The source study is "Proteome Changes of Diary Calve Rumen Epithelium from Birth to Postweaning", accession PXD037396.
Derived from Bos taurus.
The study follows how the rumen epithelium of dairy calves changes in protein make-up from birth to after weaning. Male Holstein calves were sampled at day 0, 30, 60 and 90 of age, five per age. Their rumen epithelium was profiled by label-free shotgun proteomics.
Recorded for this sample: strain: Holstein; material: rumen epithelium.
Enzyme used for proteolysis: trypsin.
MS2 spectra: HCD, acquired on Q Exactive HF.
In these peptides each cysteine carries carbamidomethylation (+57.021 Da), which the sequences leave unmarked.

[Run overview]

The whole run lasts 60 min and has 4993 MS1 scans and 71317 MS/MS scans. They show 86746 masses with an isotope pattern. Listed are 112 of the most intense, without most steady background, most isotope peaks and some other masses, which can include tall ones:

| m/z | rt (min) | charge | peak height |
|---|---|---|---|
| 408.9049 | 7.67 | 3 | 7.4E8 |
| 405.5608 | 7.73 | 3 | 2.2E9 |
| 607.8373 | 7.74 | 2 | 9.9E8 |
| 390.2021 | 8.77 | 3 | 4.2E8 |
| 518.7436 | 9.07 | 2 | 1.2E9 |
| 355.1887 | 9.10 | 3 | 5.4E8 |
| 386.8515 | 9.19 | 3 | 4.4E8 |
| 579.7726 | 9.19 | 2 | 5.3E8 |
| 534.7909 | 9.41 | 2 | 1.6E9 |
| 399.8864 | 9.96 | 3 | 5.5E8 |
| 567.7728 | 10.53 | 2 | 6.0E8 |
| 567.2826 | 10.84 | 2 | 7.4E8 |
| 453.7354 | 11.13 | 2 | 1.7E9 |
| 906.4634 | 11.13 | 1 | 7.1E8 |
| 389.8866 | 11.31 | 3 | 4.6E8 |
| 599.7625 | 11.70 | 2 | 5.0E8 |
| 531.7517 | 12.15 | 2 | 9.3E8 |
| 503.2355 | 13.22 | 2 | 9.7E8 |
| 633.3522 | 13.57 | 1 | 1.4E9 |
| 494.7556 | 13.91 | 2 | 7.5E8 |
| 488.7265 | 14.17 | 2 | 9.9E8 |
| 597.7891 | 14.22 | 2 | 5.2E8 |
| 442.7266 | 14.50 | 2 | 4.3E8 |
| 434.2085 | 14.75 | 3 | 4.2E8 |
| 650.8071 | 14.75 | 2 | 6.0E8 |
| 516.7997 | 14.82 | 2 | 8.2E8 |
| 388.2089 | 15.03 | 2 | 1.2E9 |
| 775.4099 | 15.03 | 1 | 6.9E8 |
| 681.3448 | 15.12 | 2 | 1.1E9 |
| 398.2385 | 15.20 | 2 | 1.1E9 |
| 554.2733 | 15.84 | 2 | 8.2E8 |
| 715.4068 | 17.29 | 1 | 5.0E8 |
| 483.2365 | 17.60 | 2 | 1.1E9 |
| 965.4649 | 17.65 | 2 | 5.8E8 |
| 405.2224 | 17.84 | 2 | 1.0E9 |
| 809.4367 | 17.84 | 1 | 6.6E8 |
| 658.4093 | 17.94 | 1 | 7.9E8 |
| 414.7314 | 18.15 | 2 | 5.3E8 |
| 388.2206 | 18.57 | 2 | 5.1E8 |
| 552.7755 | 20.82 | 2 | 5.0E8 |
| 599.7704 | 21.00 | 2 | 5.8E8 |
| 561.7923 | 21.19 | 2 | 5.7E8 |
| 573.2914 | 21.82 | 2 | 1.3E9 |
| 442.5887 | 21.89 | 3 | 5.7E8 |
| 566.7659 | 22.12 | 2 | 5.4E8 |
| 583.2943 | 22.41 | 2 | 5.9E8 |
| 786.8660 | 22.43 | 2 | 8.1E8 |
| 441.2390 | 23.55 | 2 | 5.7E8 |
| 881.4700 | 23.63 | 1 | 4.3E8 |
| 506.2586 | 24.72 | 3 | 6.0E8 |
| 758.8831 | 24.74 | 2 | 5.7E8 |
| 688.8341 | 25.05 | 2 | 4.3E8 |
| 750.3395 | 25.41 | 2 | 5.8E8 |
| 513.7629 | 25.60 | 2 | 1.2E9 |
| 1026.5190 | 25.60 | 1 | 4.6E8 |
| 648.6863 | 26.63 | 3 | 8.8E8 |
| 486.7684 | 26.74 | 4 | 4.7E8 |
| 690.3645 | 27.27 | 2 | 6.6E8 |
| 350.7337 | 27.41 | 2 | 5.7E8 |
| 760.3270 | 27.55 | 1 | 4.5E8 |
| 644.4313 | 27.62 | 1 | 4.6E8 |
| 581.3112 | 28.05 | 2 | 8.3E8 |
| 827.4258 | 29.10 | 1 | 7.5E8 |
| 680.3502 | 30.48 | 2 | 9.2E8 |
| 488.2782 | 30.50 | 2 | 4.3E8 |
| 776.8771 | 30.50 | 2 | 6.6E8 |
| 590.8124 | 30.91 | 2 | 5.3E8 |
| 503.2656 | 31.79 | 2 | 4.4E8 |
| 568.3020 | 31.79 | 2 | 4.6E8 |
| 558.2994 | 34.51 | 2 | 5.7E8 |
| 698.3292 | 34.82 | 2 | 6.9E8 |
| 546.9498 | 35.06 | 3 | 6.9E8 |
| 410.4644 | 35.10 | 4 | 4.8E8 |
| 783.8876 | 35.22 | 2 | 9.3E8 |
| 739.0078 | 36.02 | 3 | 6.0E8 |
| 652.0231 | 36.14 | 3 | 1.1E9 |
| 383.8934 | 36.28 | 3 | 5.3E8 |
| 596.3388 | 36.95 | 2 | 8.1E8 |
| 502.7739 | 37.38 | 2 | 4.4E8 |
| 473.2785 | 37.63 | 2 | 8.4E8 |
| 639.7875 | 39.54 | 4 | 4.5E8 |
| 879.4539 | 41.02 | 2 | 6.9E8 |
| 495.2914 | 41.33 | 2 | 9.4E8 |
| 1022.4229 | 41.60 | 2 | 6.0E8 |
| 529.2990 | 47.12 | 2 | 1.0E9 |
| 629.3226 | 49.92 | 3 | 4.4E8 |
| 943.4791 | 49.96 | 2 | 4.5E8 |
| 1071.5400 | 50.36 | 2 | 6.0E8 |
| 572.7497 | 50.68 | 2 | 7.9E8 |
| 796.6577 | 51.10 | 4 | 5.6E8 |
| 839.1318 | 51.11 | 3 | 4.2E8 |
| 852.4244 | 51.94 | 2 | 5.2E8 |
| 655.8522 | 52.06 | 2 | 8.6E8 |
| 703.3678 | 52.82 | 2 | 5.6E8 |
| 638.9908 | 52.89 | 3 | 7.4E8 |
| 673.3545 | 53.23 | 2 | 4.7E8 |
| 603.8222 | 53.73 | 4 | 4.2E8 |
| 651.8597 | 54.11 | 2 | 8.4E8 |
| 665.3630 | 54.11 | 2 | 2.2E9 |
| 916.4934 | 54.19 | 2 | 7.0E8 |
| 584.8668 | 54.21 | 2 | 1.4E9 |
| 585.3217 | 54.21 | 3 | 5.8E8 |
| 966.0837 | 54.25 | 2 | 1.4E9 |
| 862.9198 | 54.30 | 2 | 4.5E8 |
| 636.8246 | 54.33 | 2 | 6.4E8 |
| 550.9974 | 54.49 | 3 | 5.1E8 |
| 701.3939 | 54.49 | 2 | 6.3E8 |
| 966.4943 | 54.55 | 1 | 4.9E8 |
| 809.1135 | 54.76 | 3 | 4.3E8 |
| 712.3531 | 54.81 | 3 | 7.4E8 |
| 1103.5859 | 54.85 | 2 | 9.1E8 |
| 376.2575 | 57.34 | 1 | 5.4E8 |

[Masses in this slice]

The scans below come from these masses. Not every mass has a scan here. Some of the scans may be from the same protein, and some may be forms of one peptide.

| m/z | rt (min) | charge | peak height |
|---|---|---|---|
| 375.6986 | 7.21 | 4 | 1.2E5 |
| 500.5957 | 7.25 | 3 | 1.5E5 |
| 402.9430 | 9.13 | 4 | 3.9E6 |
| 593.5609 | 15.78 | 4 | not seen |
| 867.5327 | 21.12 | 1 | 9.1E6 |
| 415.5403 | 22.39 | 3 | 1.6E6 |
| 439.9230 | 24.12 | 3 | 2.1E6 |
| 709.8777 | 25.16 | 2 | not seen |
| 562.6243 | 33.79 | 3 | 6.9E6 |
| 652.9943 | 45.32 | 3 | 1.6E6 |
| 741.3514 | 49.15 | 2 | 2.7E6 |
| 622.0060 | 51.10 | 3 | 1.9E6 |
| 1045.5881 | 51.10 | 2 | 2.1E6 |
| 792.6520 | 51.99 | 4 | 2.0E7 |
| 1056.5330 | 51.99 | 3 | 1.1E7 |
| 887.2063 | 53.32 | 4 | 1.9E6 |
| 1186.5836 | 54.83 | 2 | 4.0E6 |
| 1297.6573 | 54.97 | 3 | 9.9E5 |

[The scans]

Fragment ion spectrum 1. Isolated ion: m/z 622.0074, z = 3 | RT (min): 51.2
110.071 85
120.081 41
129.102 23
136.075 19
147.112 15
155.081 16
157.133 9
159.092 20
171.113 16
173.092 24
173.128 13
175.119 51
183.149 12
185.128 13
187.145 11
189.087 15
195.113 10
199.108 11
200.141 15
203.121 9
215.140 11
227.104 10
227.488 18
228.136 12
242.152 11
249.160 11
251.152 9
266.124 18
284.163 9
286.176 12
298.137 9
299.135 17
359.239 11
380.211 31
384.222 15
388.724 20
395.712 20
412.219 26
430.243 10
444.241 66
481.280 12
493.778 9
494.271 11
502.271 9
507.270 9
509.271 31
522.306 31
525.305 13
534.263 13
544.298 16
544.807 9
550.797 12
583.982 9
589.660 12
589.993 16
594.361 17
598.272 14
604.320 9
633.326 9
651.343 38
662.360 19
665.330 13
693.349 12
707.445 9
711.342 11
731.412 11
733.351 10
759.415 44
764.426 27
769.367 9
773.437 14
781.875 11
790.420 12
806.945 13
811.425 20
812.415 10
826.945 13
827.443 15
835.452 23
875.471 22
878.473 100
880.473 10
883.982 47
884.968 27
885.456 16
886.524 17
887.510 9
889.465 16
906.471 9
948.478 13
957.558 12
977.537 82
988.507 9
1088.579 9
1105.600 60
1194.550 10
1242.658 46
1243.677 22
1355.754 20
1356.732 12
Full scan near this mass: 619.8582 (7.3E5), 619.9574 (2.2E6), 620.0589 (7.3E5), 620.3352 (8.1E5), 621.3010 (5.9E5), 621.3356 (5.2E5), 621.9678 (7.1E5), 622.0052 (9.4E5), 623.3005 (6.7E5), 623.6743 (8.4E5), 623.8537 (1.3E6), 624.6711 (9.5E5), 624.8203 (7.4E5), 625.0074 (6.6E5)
Proposed sequence: PPGSGIIHQVNLEYLAR
Conf.: almost certain, 99%
Source protein: Cytoplasmic aconitate hydratase (ACO1, Q0VCU1)
Assignments:
  175.12 y1
  359.24 y3
  522.31 y4
  651.34 y5
  764.43 y6
  878.47 y7
  977.54 y8
  1105.60 y9
  1242.66 y10
  1355.75 y11
  806.95 y14²⁺
  835.45 y15²⁺
  883.98 y16²⁺
  589.66 y16³⁺
  195.11 b2
  509.27 b6
  759.42 b8
  380.21 b8²⁺
  444.24 b9²⁺
  493.78 b10²⁺
  550.80 b11²⁺
  1088.58 y9-NH3
  544.30 y9-H2O²⁺
  826.95 y15-NH3²⁺
  875.47 y16-NH3²⁺
  481.28 a6
  155.08 PG internal
  157.13 LA-CO internal
  171.11 GI internal
  185.13 LA internal
  200.14 QV-CO internal
  228.14 QV internal
  251.15 IH internal
  266.12 HQ internal
  299.14 PGSG internal
  412.22 PGSGI internal
  525.31 PGSGII internal
  110.07 imm H
  136.08 imm Y
  589.99 y16³⁺ iso1
  827.44 y15-NH3²⁺ iso1

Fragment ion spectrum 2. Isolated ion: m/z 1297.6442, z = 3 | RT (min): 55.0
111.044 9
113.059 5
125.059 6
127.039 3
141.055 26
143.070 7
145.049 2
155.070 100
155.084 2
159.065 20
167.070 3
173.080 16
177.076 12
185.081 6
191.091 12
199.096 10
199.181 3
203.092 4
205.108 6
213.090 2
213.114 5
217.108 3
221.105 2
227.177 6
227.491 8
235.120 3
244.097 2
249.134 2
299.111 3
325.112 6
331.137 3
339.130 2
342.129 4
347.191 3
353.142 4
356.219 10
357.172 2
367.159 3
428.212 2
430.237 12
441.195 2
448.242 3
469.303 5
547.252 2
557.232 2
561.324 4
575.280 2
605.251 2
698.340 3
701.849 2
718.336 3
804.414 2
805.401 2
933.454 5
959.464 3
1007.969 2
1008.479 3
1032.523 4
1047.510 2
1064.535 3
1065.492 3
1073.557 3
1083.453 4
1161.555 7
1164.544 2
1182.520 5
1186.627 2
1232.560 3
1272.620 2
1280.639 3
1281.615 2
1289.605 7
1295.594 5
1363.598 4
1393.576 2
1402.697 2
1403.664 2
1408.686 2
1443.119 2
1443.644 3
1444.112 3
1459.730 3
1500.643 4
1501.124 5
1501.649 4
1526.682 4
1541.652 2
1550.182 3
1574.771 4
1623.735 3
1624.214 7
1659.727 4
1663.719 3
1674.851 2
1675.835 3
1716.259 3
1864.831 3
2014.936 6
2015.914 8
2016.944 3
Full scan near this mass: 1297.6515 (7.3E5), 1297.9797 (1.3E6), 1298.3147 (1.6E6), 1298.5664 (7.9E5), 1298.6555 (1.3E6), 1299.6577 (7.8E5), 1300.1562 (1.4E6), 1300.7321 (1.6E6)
Proposed sequence: ILEIPYTGGELSM[+15.9949]MVLLPDEVDGLQEVEDQLTAEK
Conf.: about even, 55%
Lower-ranked matches: ILEIPYTGGELSMM[+15.9949]VLLPDEVDGLQEVEDQLTAEK (about even, 45%)
The peaks do not settle the modification site.
Source protein: LOC511106 protein (LOC511106, A8E4Q3)
Assignments, taking the likeliest candidate:
  347.19 y3
  448.24 y4
  561.32 y5
  804.41 y7
  933.45 y8
  1032.52 y9
  1161.56 y10
  1289.61 y11
  1402.70 y12
  701.85 y12²⁺
  1459.73 y13
  1574.77 y14
  959.46 y17²⁺
  2014.94 y18
  1007.97 y18²⁺
  1064.54 y19²⁺
  227.18 b2
  356.22 b3
  469.30 b4
  1073.56 b10
  1186.63 b11
  430.24 y4-H2O
  1272.62 y11-NH3
  199.18 a2
  1008.48 y18²⁺ iso1

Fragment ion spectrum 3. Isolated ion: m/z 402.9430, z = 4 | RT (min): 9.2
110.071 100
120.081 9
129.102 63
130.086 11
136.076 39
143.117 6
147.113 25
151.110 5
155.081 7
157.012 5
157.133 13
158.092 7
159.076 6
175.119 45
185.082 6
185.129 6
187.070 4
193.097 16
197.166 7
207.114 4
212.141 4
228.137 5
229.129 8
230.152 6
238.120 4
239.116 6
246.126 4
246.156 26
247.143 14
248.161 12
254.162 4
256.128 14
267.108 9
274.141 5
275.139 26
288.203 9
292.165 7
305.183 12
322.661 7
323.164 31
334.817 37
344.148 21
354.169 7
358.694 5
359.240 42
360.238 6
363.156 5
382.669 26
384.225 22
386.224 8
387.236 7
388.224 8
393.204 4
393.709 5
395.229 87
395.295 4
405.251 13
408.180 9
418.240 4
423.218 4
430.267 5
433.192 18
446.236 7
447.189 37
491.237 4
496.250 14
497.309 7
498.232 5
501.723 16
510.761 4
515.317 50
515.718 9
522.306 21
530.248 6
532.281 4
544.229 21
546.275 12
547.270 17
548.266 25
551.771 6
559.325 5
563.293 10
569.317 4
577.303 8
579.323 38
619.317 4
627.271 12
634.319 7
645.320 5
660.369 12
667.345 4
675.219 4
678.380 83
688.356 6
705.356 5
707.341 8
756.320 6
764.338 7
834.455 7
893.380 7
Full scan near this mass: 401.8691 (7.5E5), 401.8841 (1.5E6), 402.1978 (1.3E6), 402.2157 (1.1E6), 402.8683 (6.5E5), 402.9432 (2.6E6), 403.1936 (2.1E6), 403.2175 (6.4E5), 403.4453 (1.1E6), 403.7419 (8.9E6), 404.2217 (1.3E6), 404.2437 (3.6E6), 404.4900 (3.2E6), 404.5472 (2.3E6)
Proposed sequence: HEERPDEHGYIAR
Conf.: almost certain, 99%
Source protein: Heat shock protein beta-6 (HSPB6, Q148F8)
Assignments:
  175.12 y1
  246.16 y2
  359.24 y3
  522.31 y4
  579.32 y5
  358.69 y6²⁺
  423.22 y7²⁺
  491.24 y12³⁺
  267.11 b2
  764.34 b6
  382.67 b6²⁺
  893.38 b7
  447.19 b7²⁺
  515.72 b8²⁺
  344.15 b8³⁺
  544.23 b9²⁺
  363.16 b9³⁺
  158.09 y1-NH3
  229.13 y2-NH3
  239.12 a2
  498.23 ERPD internal
  110.07 imm H
  136.08 imm Y

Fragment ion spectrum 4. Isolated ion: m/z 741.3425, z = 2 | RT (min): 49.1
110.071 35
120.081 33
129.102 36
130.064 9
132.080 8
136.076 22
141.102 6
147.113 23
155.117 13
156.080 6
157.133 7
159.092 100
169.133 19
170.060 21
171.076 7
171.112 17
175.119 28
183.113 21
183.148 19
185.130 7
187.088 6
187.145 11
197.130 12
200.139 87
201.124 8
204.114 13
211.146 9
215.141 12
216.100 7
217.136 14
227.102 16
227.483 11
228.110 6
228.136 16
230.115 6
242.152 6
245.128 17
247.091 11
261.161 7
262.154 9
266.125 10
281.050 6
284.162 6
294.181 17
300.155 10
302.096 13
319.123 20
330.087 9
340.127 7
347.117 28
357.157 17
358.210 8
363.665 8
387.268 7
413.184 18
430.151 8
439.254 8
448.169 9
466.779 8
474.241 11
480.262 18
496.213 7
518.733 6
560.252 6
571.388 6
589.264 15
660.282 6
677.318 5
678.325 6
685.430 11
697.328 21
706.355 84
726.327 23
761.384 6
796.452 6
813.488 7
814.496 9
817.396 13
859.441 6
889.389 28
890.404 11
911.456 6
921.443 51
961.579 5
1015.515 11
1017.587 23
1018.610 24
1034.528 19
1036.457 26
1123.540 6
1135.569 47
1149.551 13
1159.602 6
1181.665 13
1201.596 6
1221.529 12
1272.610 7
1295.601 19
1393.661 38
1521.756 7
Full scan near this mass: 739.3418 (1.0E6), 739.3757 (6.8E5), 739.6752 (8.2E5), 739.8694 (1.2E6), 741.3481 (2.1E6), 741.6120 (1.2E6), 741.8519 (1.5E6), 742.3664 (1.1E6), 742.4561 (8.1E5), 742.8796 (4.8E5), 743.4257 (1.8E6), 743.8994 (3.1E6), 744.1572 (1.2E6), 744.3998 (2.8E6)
Proposed sequence: WCTISQPEWFK
Conf.: almost certain, 99%
Source protein: Lactotransferrin (LTF, P24627)
Assignments:
  147.11 y1
  294.18 y2
  480.26 y3
  706.36 y5
  921.44 y7
  1034.53 y8
  1135.57 y9
  1295.60 y10
  347.12 b2
  448.17 b3
  129.10 y1-H2O
  817.40 y6-NH3
  430.15 b3-H2O
  319.12 a2
  413.18 PEW internal
  560.25 PEWF internal
  120.08 imm F
  159.09 imm W
Apparently also in the isolation window: LGEYGFQNALIVR, charge 2, m/z 740.40; its peaks: b2 171.11, y1 175.12, b3 300.16, y3 387.27, y5 571.39, y6 685.43, y7 813.49, y9 1017.59

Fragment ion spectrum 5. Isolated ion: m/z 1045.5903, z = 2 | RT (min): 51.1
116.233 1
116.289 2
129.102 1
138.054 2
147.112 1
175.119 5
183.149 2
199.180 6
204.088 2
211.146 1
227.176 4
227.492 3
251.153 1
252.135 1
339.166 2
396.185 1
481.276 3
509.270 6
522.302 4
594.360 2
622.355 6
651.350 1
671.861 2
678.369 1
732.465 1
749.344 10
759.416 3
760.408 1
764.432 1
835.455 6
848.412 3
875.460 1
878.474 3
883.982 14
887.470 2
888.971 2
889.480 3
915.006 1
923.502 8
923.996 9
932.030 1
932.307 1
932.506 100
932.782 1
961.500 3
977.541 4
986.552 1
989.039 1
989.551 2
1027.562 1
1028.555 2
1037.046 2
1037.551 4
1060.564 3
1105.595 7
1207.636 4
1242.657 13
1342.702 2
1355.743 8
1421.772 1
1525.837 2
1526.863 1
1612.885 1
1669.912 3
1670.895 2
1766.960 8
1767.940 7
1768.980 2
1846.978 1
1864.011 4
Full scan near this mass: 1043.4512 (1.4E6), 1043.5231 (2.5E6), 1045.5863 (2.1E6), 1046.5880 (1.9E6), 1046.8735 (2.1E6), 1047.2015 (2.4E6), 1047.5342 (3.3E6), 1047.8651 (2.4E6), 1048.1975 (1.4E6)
Compared with scan 1, the neutral mass is about 226.17 Da heavier. The two peak together, so the shorter may have broken off the longer in the ion source. Shared peaks include that scan's y6, y7, y8, y9, y10, y11, y15²⁺ and y16²⁺.
Proposed sequence: IIPPGSGIIHQVNLEYLAR
Conf.: almost certain, 99%
Source protein: Cytoplasmic aconitate hydratase (ACO1, Q0VCU1)
Assignments:
  175.12 y1
  522.30 y4
  651.35 y5
  764.43 y6
  878.47 y7
  977.54 y8
  1105.60 y9
  1242.66 y10
  1355.74 y11
  678.37 y11²⁺
  1525.84 y13
  1612.89 y14
  1669.91 y15
  835.46 y15²⁺
  1766.96 y16
  883.98 y16²⁺
  1864.01 y17
  932.51 y17²⁺
  989.04 y18²⁺
  227.18 b2
  622.36 b7
  875.46 y16-NH3²⁺
  1846.98 y17-NH3
  923.50 y17-H2O²⁺
  924.00 y17-NH3²⁺
  199.18 a2
  594.36 a7
  183.15 IP-CO internal
  211.15 IP internal
  252.14 PPG internal
  339.17 PPGS internal
  396.19 PPGSG internal
  509.27 PPGSGI internal

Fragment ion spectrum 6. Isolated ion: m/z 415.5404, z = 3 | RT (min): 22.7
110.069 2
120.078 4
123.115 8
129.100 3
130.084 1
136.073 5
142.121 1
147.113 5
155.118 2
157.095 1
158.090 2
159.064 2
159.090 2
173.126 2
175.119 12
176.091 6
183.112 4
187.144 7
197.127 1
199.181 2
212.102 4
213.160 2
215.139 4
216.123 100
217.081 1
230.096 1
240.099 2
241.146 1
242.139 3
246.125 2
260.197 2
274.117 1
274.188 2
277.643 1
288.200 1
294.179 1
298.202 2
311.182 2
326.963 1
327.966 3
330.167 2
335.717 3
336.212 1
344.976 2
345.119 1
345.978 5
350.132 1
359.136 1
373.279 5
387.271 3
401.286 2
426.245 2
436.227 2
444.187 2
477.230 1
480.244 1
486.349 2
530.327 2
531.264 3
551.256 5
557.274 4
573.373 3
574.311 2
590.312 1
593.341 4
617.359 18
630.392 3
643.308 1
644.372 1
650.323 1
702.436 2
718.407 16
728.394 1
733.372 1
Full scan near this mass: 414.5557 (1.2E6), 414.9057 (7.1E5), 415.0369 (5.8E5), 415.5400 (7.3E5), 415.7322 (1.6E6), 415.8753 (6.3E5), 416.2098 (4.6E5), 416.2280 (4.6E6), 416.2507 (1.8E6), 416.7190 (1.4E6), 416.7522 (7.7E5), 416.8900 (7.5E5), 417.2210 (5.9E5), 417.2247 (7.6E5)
Proposed sequence: RPGYGAYDAFK
Conf.: highly likely, 90%
Source protein: Eukaryotic translation initiation factor 2 subunit 1 (EIF2S1, P68102)
Assignments:
  147.11 y1
  294.18 y2
  183.11 y3²⁺
  480.24 y4
  643.31 y5
  311.18 b3
  531.26 b5
  130.08 y1-NH3
  120.08 imm F
  136.07 imm Y

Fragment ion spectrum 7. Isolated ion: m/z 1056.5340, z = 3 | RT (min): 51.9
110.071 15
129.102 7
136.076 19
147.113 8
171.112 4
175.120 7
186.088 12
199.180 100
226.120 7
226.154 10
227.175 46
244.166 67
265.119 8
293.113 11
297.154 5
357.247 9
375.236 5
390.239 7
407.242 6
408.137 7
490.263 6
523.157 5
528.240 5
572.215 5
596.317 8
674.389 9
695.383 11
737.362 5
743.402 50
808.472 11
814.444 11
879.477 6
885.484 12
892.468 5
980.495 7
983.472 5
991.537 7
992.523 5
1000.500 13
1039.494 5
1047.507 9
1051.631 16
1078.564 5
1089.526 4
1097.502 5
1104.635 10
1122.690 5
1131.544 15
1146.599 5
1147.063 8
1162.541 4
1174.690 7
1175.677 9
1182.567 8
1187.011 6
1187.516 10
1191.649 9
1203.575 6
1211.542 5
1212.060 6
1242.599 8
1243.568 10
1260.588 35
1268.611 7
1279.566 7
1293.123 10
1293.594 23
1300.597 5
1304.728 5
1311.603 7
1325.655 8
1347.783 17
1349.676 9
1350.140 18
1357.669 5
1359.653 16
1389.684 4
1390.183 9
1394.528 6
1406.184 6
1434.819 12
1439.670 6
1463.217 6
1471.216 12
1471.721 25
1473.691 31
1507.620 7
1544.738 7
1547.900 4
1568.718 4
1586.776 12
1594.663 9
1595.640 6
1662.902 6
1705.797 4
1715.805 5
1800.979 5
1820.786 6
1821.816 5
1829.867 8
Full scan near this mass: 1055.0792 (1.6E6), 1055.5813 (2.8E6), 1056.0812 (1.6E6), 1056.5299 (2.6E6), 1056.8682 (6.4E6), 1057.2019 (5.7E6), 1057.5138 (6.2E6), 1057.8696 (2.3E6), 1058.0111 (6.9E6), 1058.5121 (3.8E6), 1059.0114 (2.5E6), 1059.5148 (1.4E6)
Proposed sequence: IIYEDDQCLAFHDISPQAPTHFLVIPK
Conf.: highly likely, 90%
Source protein: Adenosine 5'-monophosphoramidase HINT1 (HINT1, P62958)
Assignments:
  147.11 y1
  244.17 y2
  357.25 y3
  1051.63 y9
  1347.78 y12
  674.39 y12²⁺
  1434.82 y13
  1547.90 y14
  1662.90 y15
  1389.68 y24²⁺
  1471.22 y25²⁺
  227.18 b2
  390.24 b3
  1820.79 b15
  1406.18 b24²⁺
  129.10 y1-H2O
  226.15 y2-H2O
  1104.64 y10-H2O
  1715.81 b14-H2O
  199.18 a2
  297.15 PQA internal
  408.14 YED internal
  596.32 PTHFL internal
  695.38 PTHFLV internal
  110.07 imm H
  136.08 imm Y
  1390.18 y24²⁺ iso1
  1471.72 y25²⁺ iso1
Apparently also in the isolation window: GQVGGEINVEMDAAPGVDLSR, charge 2, m/z 1057.51; its peaks: y1 175.12, b2 186.09, y3 375.24, y4 490.26, b6 528.24, y7 743.40, y8 814.44, y9 885.48, y10 1000.50, y11 1131.54, y12 1260.59, y13 1359.65, y14 1473.69, y15 1586.78, y18 1829.87

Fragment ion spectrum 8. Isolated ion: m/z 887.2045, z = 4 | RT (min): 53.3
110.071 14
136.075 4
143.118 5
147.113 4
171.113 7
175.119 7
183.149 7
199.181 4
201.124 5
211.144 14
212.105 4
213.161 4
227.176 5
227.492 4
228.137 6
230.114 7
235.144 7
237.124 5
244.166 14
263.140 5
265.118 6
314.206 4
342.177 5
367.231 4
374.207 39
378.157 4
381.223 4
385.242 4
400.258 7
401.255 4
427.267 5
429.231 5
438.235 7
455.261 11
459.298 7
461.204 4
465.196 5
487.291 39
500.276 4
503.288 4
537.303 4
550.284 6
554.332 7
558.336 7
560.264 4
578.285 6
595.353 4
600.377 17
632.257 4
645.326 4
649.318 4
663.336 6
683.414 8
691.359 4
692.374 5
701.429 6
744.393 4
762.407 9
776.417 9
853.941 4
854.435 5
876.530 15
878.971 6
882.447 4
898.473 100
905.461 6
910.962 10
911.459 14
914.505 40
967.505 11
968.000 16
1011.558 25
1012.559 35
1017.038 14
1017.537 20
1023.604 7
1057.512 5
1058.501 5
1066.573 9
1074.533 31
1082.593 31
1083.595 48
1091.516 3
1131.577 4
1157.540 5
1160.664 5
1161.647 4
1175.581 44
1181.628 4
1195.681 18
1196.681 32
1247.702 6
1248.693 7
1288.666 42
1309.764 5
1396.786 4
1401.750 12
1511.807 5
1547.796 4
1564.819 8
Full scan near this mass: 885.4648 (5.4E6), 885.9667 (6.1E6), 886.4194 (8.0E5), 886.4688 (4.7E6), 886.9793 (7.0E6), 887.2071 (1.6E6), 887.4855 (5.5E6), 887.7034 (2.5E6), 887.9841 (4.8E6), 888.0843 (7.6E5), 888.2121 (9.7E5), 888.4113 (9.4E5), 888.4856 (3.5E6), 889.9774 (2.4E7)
Proposed sequence: AVGNIVTGTDEQTQVVLNCDALSHFPALLTHPK
Conf.: almost certain, 99%
Source protein: Importin subunit alpha (KPNA4, A0AAA9SI49)
Assignments:
  147.11 y1
  244.17 y2
  381.22 y3
  595.35 y5
  876.53 y8
  1023.60 y9
  1160.66 y10
  1247.70 y11
  853.94 y15²⁺
  910.96 y16²⁺
  967.51 y17²⁺
  1017.04 y18²⁺
  1066.57 y19²⁺
  171.11 b2
  228.14 b3
  342.18 b4
  455.26 b5
  554.33 b6
  1057.51 b11
  438.24 b5-NH3
  537.30 b6-NH3
  911.46 b10-NH3
  143.12 a2
  427.27 a5
  110.07 imm H
  854.44 y15²⁺ iso1
  968.00 y17²⁺ iso1
  1017.54 y18²⁺ iso1

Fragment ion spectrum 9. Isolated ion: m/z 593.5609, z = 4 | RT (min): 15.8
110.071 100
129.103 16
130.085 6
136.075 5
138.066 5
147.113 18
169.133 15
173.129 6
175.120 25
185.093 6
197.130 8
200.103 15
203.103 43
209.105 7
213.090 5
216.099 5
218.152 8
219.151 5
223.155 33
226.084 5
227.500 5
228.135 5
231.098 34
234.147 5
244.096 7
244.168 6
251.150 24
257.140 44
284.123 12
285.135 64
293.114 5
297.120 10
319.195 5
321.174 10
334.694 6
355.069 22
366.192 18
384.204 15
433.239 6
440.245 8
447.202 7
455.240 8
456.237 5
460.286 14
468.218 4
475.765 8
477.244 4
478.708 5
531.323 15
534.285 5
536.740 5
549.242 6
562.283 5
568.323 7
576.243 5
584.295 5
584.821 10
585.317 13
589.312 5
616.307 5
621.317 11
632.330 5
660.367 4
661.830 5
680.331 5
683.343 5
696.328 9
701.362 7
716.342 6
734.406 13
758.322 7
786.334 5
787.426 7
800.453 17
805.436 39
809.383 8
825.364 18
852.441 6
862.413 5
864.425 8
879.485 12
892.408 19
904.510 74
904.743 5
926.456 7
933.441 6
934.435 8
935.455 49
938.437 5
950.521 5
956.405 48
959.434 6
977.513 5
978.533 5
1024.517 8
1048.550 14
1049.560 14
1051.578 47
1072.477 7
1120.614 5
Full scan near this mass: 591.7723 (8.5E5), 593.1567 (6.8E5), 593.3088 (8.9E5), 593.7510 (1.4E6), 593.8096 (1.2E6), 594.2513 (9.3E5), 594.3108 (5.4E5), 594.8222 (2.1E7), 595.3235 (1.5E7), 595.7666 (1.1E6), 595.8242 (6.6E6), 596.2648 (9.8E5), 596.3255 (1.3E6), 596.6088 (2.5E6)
Proposed sequence: KPVTEAQSCHLAVAPNHAVVSR
Conf.: highly likely, 90%
Source protein: Lactotransferrin (LTF, P24627)
Assignments:
  175.12 y1
  460.29 y4
  531.32 y5
  334.69 y6²⁺
  879.49 y8
  440.25 y8²⁺
  950.52 y9
  475.77 y9²⁺
  1120.61 y11
  661.83 b12²⁺
  852.44 b16²⁺
  589.31 precursor-NH3⁴⁺
  110.07 imm H

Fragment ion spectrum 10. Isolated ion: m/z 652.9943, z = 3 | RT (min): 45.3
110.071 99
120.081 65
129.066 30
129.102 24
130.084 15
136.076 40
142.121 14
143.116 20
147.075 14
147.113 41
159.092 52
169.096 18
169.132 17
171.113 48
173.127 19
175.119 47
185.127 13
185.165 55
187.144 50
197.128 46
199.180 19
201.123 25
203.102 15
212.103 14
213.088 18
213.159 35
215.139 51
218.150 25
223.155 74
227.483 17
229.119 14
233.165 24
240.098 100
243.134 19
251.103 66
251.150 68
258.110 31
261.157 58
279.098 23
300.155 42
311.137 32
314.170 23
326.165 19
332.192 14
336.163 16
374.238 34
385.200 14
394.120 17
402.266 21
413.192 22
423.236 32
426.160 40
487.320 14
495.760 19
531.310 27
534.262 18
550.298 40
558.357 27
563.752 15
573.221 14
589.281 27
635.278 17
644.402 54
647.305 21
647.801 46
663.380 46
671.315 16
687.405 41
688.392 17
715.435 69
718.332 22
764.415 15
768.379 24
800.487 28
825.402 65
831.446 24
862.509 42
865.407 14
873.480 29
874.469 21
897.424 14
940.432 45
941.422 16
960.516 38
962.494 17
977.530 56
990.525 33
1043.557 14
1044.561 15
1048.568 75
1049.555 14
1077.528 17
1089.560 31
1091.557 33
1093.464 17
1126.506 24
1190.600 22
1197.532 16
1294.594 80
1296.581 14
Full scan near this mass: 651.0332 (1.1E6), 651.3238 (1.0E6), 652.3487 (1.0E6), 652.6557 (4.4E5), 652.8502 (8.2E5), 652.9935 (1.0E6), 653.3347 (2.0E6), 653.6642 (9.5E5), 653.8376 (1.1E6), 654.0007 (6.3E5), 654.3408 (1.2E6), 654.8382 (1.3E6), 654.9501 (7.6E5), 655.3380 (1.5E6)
Proposed sequence: HLGLEIPAWDGPHMVER
Conf.: almost certain, 99%
Source protein: NAD-dependent protein deacylase sirtuin-6 (SIRT6, A0AAA9SJA1)
Assignments:
  175.12 y1
  534.26 y4
  336.16 y5²⁺
  768.38 y6
  825.40 y7
  940.43 y8
  1126.51 y9
  563.75 y9²⁺
  1197.53 y10
  1294.59 y11
  647.80 y11²⁺
  251.15 b2
  550.30 b5
  663.38 b6
  332.19 b6²⁺
  223.16 a2
  300.16 GLE internal
  110.07 imm H
  159.09 imm W
Apparently also in the isolation window: LTECLEAILNK, charge 2, m/z 652.35; its peaks: y1 147.11, b2 215.14, y2 261.16, y3 374.24, y4 487.32, y5 558.36, y6 687.41, y7 800.49, y8 960.52, y9 1089.56, y10 1190.60

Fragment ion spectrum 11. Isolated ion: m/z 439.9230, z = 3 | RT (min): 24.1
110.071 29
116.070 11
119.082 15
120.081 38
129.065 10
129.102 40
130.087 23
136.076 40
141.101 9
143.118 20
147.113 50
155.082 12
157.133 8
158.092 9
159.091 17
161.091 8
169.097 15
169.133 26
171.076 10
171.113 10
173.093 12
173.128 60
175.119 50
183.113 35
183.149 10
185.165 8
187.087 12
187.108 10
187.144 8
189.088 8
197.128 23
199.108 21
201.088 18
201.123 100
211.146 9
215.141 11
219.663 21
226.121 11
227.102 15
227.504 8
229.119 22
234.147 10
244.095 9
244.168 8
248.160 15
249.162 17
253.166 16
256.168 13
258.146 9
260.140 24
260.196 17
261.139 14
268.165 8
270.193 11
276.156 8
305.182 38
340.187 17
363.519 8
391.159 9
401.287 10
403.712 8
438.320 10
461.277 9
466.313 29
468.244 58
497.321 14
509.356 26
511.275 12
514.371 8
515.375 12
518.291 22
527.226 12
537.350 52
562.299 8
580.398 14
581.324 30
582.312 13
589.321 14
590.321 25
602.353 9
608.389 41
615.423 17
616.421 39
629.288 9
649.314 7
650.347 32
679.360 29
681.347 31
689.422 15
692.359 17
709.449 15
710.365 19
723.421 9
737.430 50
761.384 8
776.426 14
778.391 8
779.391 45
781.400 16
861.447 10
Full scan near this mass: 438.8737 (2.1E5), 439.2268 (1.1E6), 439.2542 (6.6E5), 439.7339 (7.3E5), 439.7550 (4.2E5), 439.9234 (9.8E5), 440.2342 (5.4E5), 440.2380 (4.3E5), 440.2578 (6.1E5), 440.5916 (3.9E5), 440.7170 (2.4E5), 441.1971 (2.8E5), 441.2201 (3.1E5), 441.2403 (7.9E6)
Proposed sequence: LRPVAAEIYGTK
Conf.: almost certain, 99%
Source protein: Lactotransferrin (LTF, P24627)
Assignments:
  147.11 y1
  248.16 y2
  305.18 y3
  468.24 y4
  581.32 y5
  710.37 y6
  781.40 y7
  270.19 b2
  466.31 b4
  537.35 b5
  608.39 b6
  737.43 b7
  129.10 y1-H2O
  130.09 y1-NH3
  116.07 y2-NH3²⁺
  692.36 y6-H2O
  253.17 b2-NH3
  175.12 b3-H2O²⁺
  438.32 a4
  509.36 a5
  268.17 PVA internal
  136.08 imm Y

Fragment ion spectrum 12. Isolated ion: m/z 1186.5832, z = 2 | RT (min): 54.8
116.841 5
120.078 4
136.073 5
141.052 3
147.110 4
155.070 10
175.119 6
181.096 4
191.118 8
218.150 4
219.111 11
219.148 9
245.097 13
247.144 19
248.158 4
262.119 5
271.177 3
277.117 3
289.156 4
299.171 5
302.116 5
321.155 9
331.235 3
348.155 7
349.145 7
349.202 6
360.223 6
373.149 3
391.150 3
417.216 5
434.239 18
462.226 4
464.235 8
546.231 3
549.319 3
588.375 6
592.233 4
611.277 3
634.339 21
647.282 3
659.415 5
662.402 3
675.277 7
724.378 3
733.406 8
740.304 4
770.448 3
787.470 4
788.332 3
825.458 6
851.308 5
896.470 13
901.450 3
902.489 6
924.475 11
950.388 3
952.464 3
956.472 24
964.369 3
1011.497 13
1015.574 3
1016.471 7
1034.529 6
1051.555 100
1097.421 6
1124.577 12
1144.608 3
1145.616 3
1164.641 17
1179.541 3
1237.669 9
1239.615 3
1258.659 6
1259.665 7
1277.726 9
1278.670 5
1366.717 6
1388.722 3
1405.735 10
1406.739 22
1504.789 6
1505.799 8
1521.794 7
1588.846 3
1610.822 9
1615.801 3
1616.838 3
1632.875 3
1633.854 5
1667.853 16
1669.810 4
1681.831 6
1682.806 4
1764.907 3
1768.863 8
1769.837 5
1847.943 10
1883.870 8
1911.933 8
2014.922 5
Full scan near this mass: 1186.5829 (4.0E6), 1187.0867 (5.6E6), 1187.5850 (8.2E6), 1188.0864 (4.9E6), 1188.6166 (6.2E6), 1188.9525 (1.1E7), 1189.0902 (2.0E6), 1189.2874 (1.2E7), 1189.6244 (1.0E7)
Proposed sequence: AFEFNMQVFNELDQAGSLLAK
Conf.: highly likely, 90%
Source protein: heme oxygenase (biliverdin-producing) (HMOX2, F1MTY9)
Assignments:
  218.15 y2
  331.24 y3
  588.38 y6
  659.42 y7
  787.47 y8
  902.49 y9
  1015.57 y10
  1144.61 y11
  1258.66 y12
  1405.74 y13
  1504.79 y14
  1632.88 y15
  219.11 b2
  348.16 b3
  740.30 b6
  770.45 y8-NH3
  1388.72 y13-NH3
  1615.80 y15-NH3
  592.23 b5-NH3
  191.12 a2
  120.08 imm F
  1145.62 y11 iso1
  1259.67 y12 iso1
  1505.80 y14 iso1

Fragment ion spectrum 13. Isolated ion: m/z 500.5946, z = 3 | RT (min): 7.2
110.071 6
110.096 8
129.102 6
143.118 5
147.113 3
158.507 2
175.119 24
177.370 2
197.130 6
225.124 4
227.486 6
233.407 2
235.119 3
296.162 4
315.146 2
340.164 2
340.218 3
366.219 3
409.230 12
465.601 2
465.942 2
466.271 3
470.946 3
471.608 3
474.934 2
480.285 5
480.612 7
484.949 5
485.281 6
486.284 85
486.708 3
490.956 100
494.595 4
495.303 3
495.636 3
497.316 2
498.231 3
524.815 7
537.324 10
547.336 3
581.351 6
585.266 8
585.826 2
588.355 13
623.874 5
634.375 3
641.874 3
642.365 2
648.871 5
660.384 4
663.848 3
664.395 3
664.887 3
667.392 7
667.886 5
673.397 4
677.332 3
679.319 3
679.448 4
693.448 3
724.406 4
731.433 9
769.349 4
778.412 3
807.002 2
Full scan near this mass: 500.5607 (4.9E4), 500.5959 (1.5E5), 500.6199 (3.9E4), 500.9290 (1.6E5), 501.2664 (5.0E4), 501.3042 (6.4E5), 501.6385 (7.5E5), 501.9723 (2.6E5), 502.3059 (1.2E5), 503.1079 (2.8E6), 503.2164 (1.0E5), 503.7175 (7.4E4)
Proposed sequence: ERPDSPSPHRPPK
Conf.: highly likely, 90%
Source protein: NAD-dependent protein deacylase sirtuin-6 (SIRT6, A0AAA9SJA1)
Assignments:
  147.11 y1
  497.32 y4
  634.38 y5
  731.43 y6
  366.22 y6²⁺
  498.23 b4
  585.27 b5
  769.35 b7
  677.33 b12²⁺
  129.10 y1-H2O
  494.60 precursor-H2O³⁺
  110.07 imm H

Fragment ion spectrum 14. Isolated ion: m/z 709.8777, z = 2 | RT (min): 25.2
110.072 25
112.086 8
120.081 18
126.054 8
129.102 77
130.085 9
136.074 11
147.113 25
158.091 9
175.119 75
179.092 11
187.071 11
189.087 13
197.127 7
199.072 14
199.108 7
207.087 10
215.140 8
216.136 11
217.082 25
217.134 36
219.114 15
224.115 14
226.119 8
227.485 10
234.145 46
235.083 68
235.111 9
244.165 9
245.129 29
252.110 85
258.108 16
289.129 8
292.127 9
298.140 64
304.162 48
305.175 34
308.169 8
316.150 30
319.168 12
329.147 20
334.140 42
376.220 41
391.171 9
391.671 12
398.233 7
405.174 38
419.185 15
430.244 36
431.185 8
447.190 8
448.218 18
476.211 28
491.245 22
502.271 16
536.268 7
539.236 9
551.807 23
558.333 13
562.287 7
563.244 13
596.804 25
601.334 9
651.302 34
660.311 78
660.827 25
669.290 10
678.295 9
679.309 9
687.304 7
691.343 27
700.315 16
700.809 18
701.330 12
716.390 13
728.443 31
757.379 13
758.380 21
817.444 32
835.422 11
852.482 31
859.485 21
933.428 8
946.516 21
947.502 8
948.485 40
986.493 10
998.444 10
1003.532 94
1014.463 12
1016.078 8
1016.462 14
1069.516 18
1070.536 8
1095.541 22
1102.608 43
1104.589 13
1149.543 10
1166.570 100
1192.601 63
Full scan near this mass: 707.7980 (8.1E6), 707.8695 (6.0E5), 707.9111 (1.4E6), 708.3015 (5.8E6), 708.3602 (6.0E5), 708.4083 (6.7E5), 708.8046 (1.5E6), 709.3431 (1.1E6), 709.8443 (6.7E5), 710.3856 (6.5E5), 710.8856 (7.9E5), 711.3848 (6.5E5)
Proposed sequence: DTVVGSMGLKPTGR isolated at M+1
Conf.: almost certain, 99%
Source protein: NAD-dependent protein deacylase sirtuin-6 (SIRT6, A0AAA9SJA1)
Assignments:
  175.12 y1
  430.24 y4
  558.33 y5
  728.44 y7
  859.49 y8
  946.52 y9
  1003.53 y10
  502.27 y10²⁺
  1102.61 y11
  551.81 y11²⁺
  601.33 y12²⁺
  217.08 b2
  316.15 b3
  158.09 y1-NH3
  199.07 b2-H2O
  298.14 b3-H2O
  189.09 a2
  112.09 imm R-NH3

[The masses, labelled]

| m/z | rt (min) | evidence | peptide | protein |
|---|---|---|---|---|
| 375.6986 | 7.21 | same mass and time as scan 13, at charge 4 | ERPDSPSPHRPPK | SIRT6 |
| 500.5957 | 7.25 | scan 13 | ERPDSPSPHRPPK | SIRT6 |
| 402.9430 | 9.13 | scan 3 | HEERPDEHGYIAR | HSPB6 |
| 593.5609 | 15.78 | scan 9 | KPVTEAQSCHLAVAPNHAVVSR | LTF |
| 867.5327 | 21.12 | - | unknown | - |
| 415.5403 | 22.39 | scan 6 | RPGYGAYDAFK | EIF2S1 |
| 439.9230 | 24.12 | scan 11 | LRPVAAEIYGTK | LTF |
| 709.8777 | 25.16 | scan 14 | DTVVGSMGLKPTGR isolated at M+1 | SIRT6 |
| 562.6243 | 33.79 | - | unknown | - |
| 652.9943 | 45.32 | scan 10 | HLGLEIPAWDGPHMVER | SIRT6 |
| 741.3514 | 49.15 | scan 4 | WCTISQPEWFK | LTF |
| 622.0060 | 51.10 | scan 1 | PPGSGIIHQVNLEYLAR | ACO1 |
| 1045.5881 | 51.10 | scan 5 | IIPPGSGIIHQVNLEYLAR | ACO1 |
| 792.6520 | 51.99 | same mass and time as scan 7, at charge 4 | IIYEDDQCLAFHDISPQAPTHFLVIPK | HINT1 |
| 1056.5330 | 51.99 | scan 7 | IIYEDDQCLAFHDISPQAPTHFLVIPK | HINT1 |
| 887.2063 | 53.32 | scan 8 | AVGNIVTGTDEQTQVVLNCDALSHFPALLTHPK | KPNA4 |
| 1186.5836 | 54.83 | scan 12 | AFEFNMQVFNELDQAGSLLAK | HMOX2 |
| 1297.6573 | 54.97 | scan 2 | ILEIPYTGGELSM[+15.9949]MVLLPDEVDGLQEVEDQLTAEK (site uncertain) | LOC511106 protein (A8E4Q3) |

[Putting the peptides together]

- Scans 1 and 5: 2 peptides of Cytoplasmic aconitate hydratase (ACO1, Q0VCU1). These scans cover residues 169-187 of its 889 residues.
- Scans 4, 9 and 11: 3 peptides of Lactotransferrin (LTF, P24627). These scans cover residues 27-37, 93-104 and 598-619 of its 708 residues.
- Scans 10, 13 and 14: 3 peptides of NAD-dependent protein deacylase sirtuin-6 (SIRT6, A0AAA9SJA1). These scans cover residues 184-197, 301-317 and 371-383 of its 392 residues.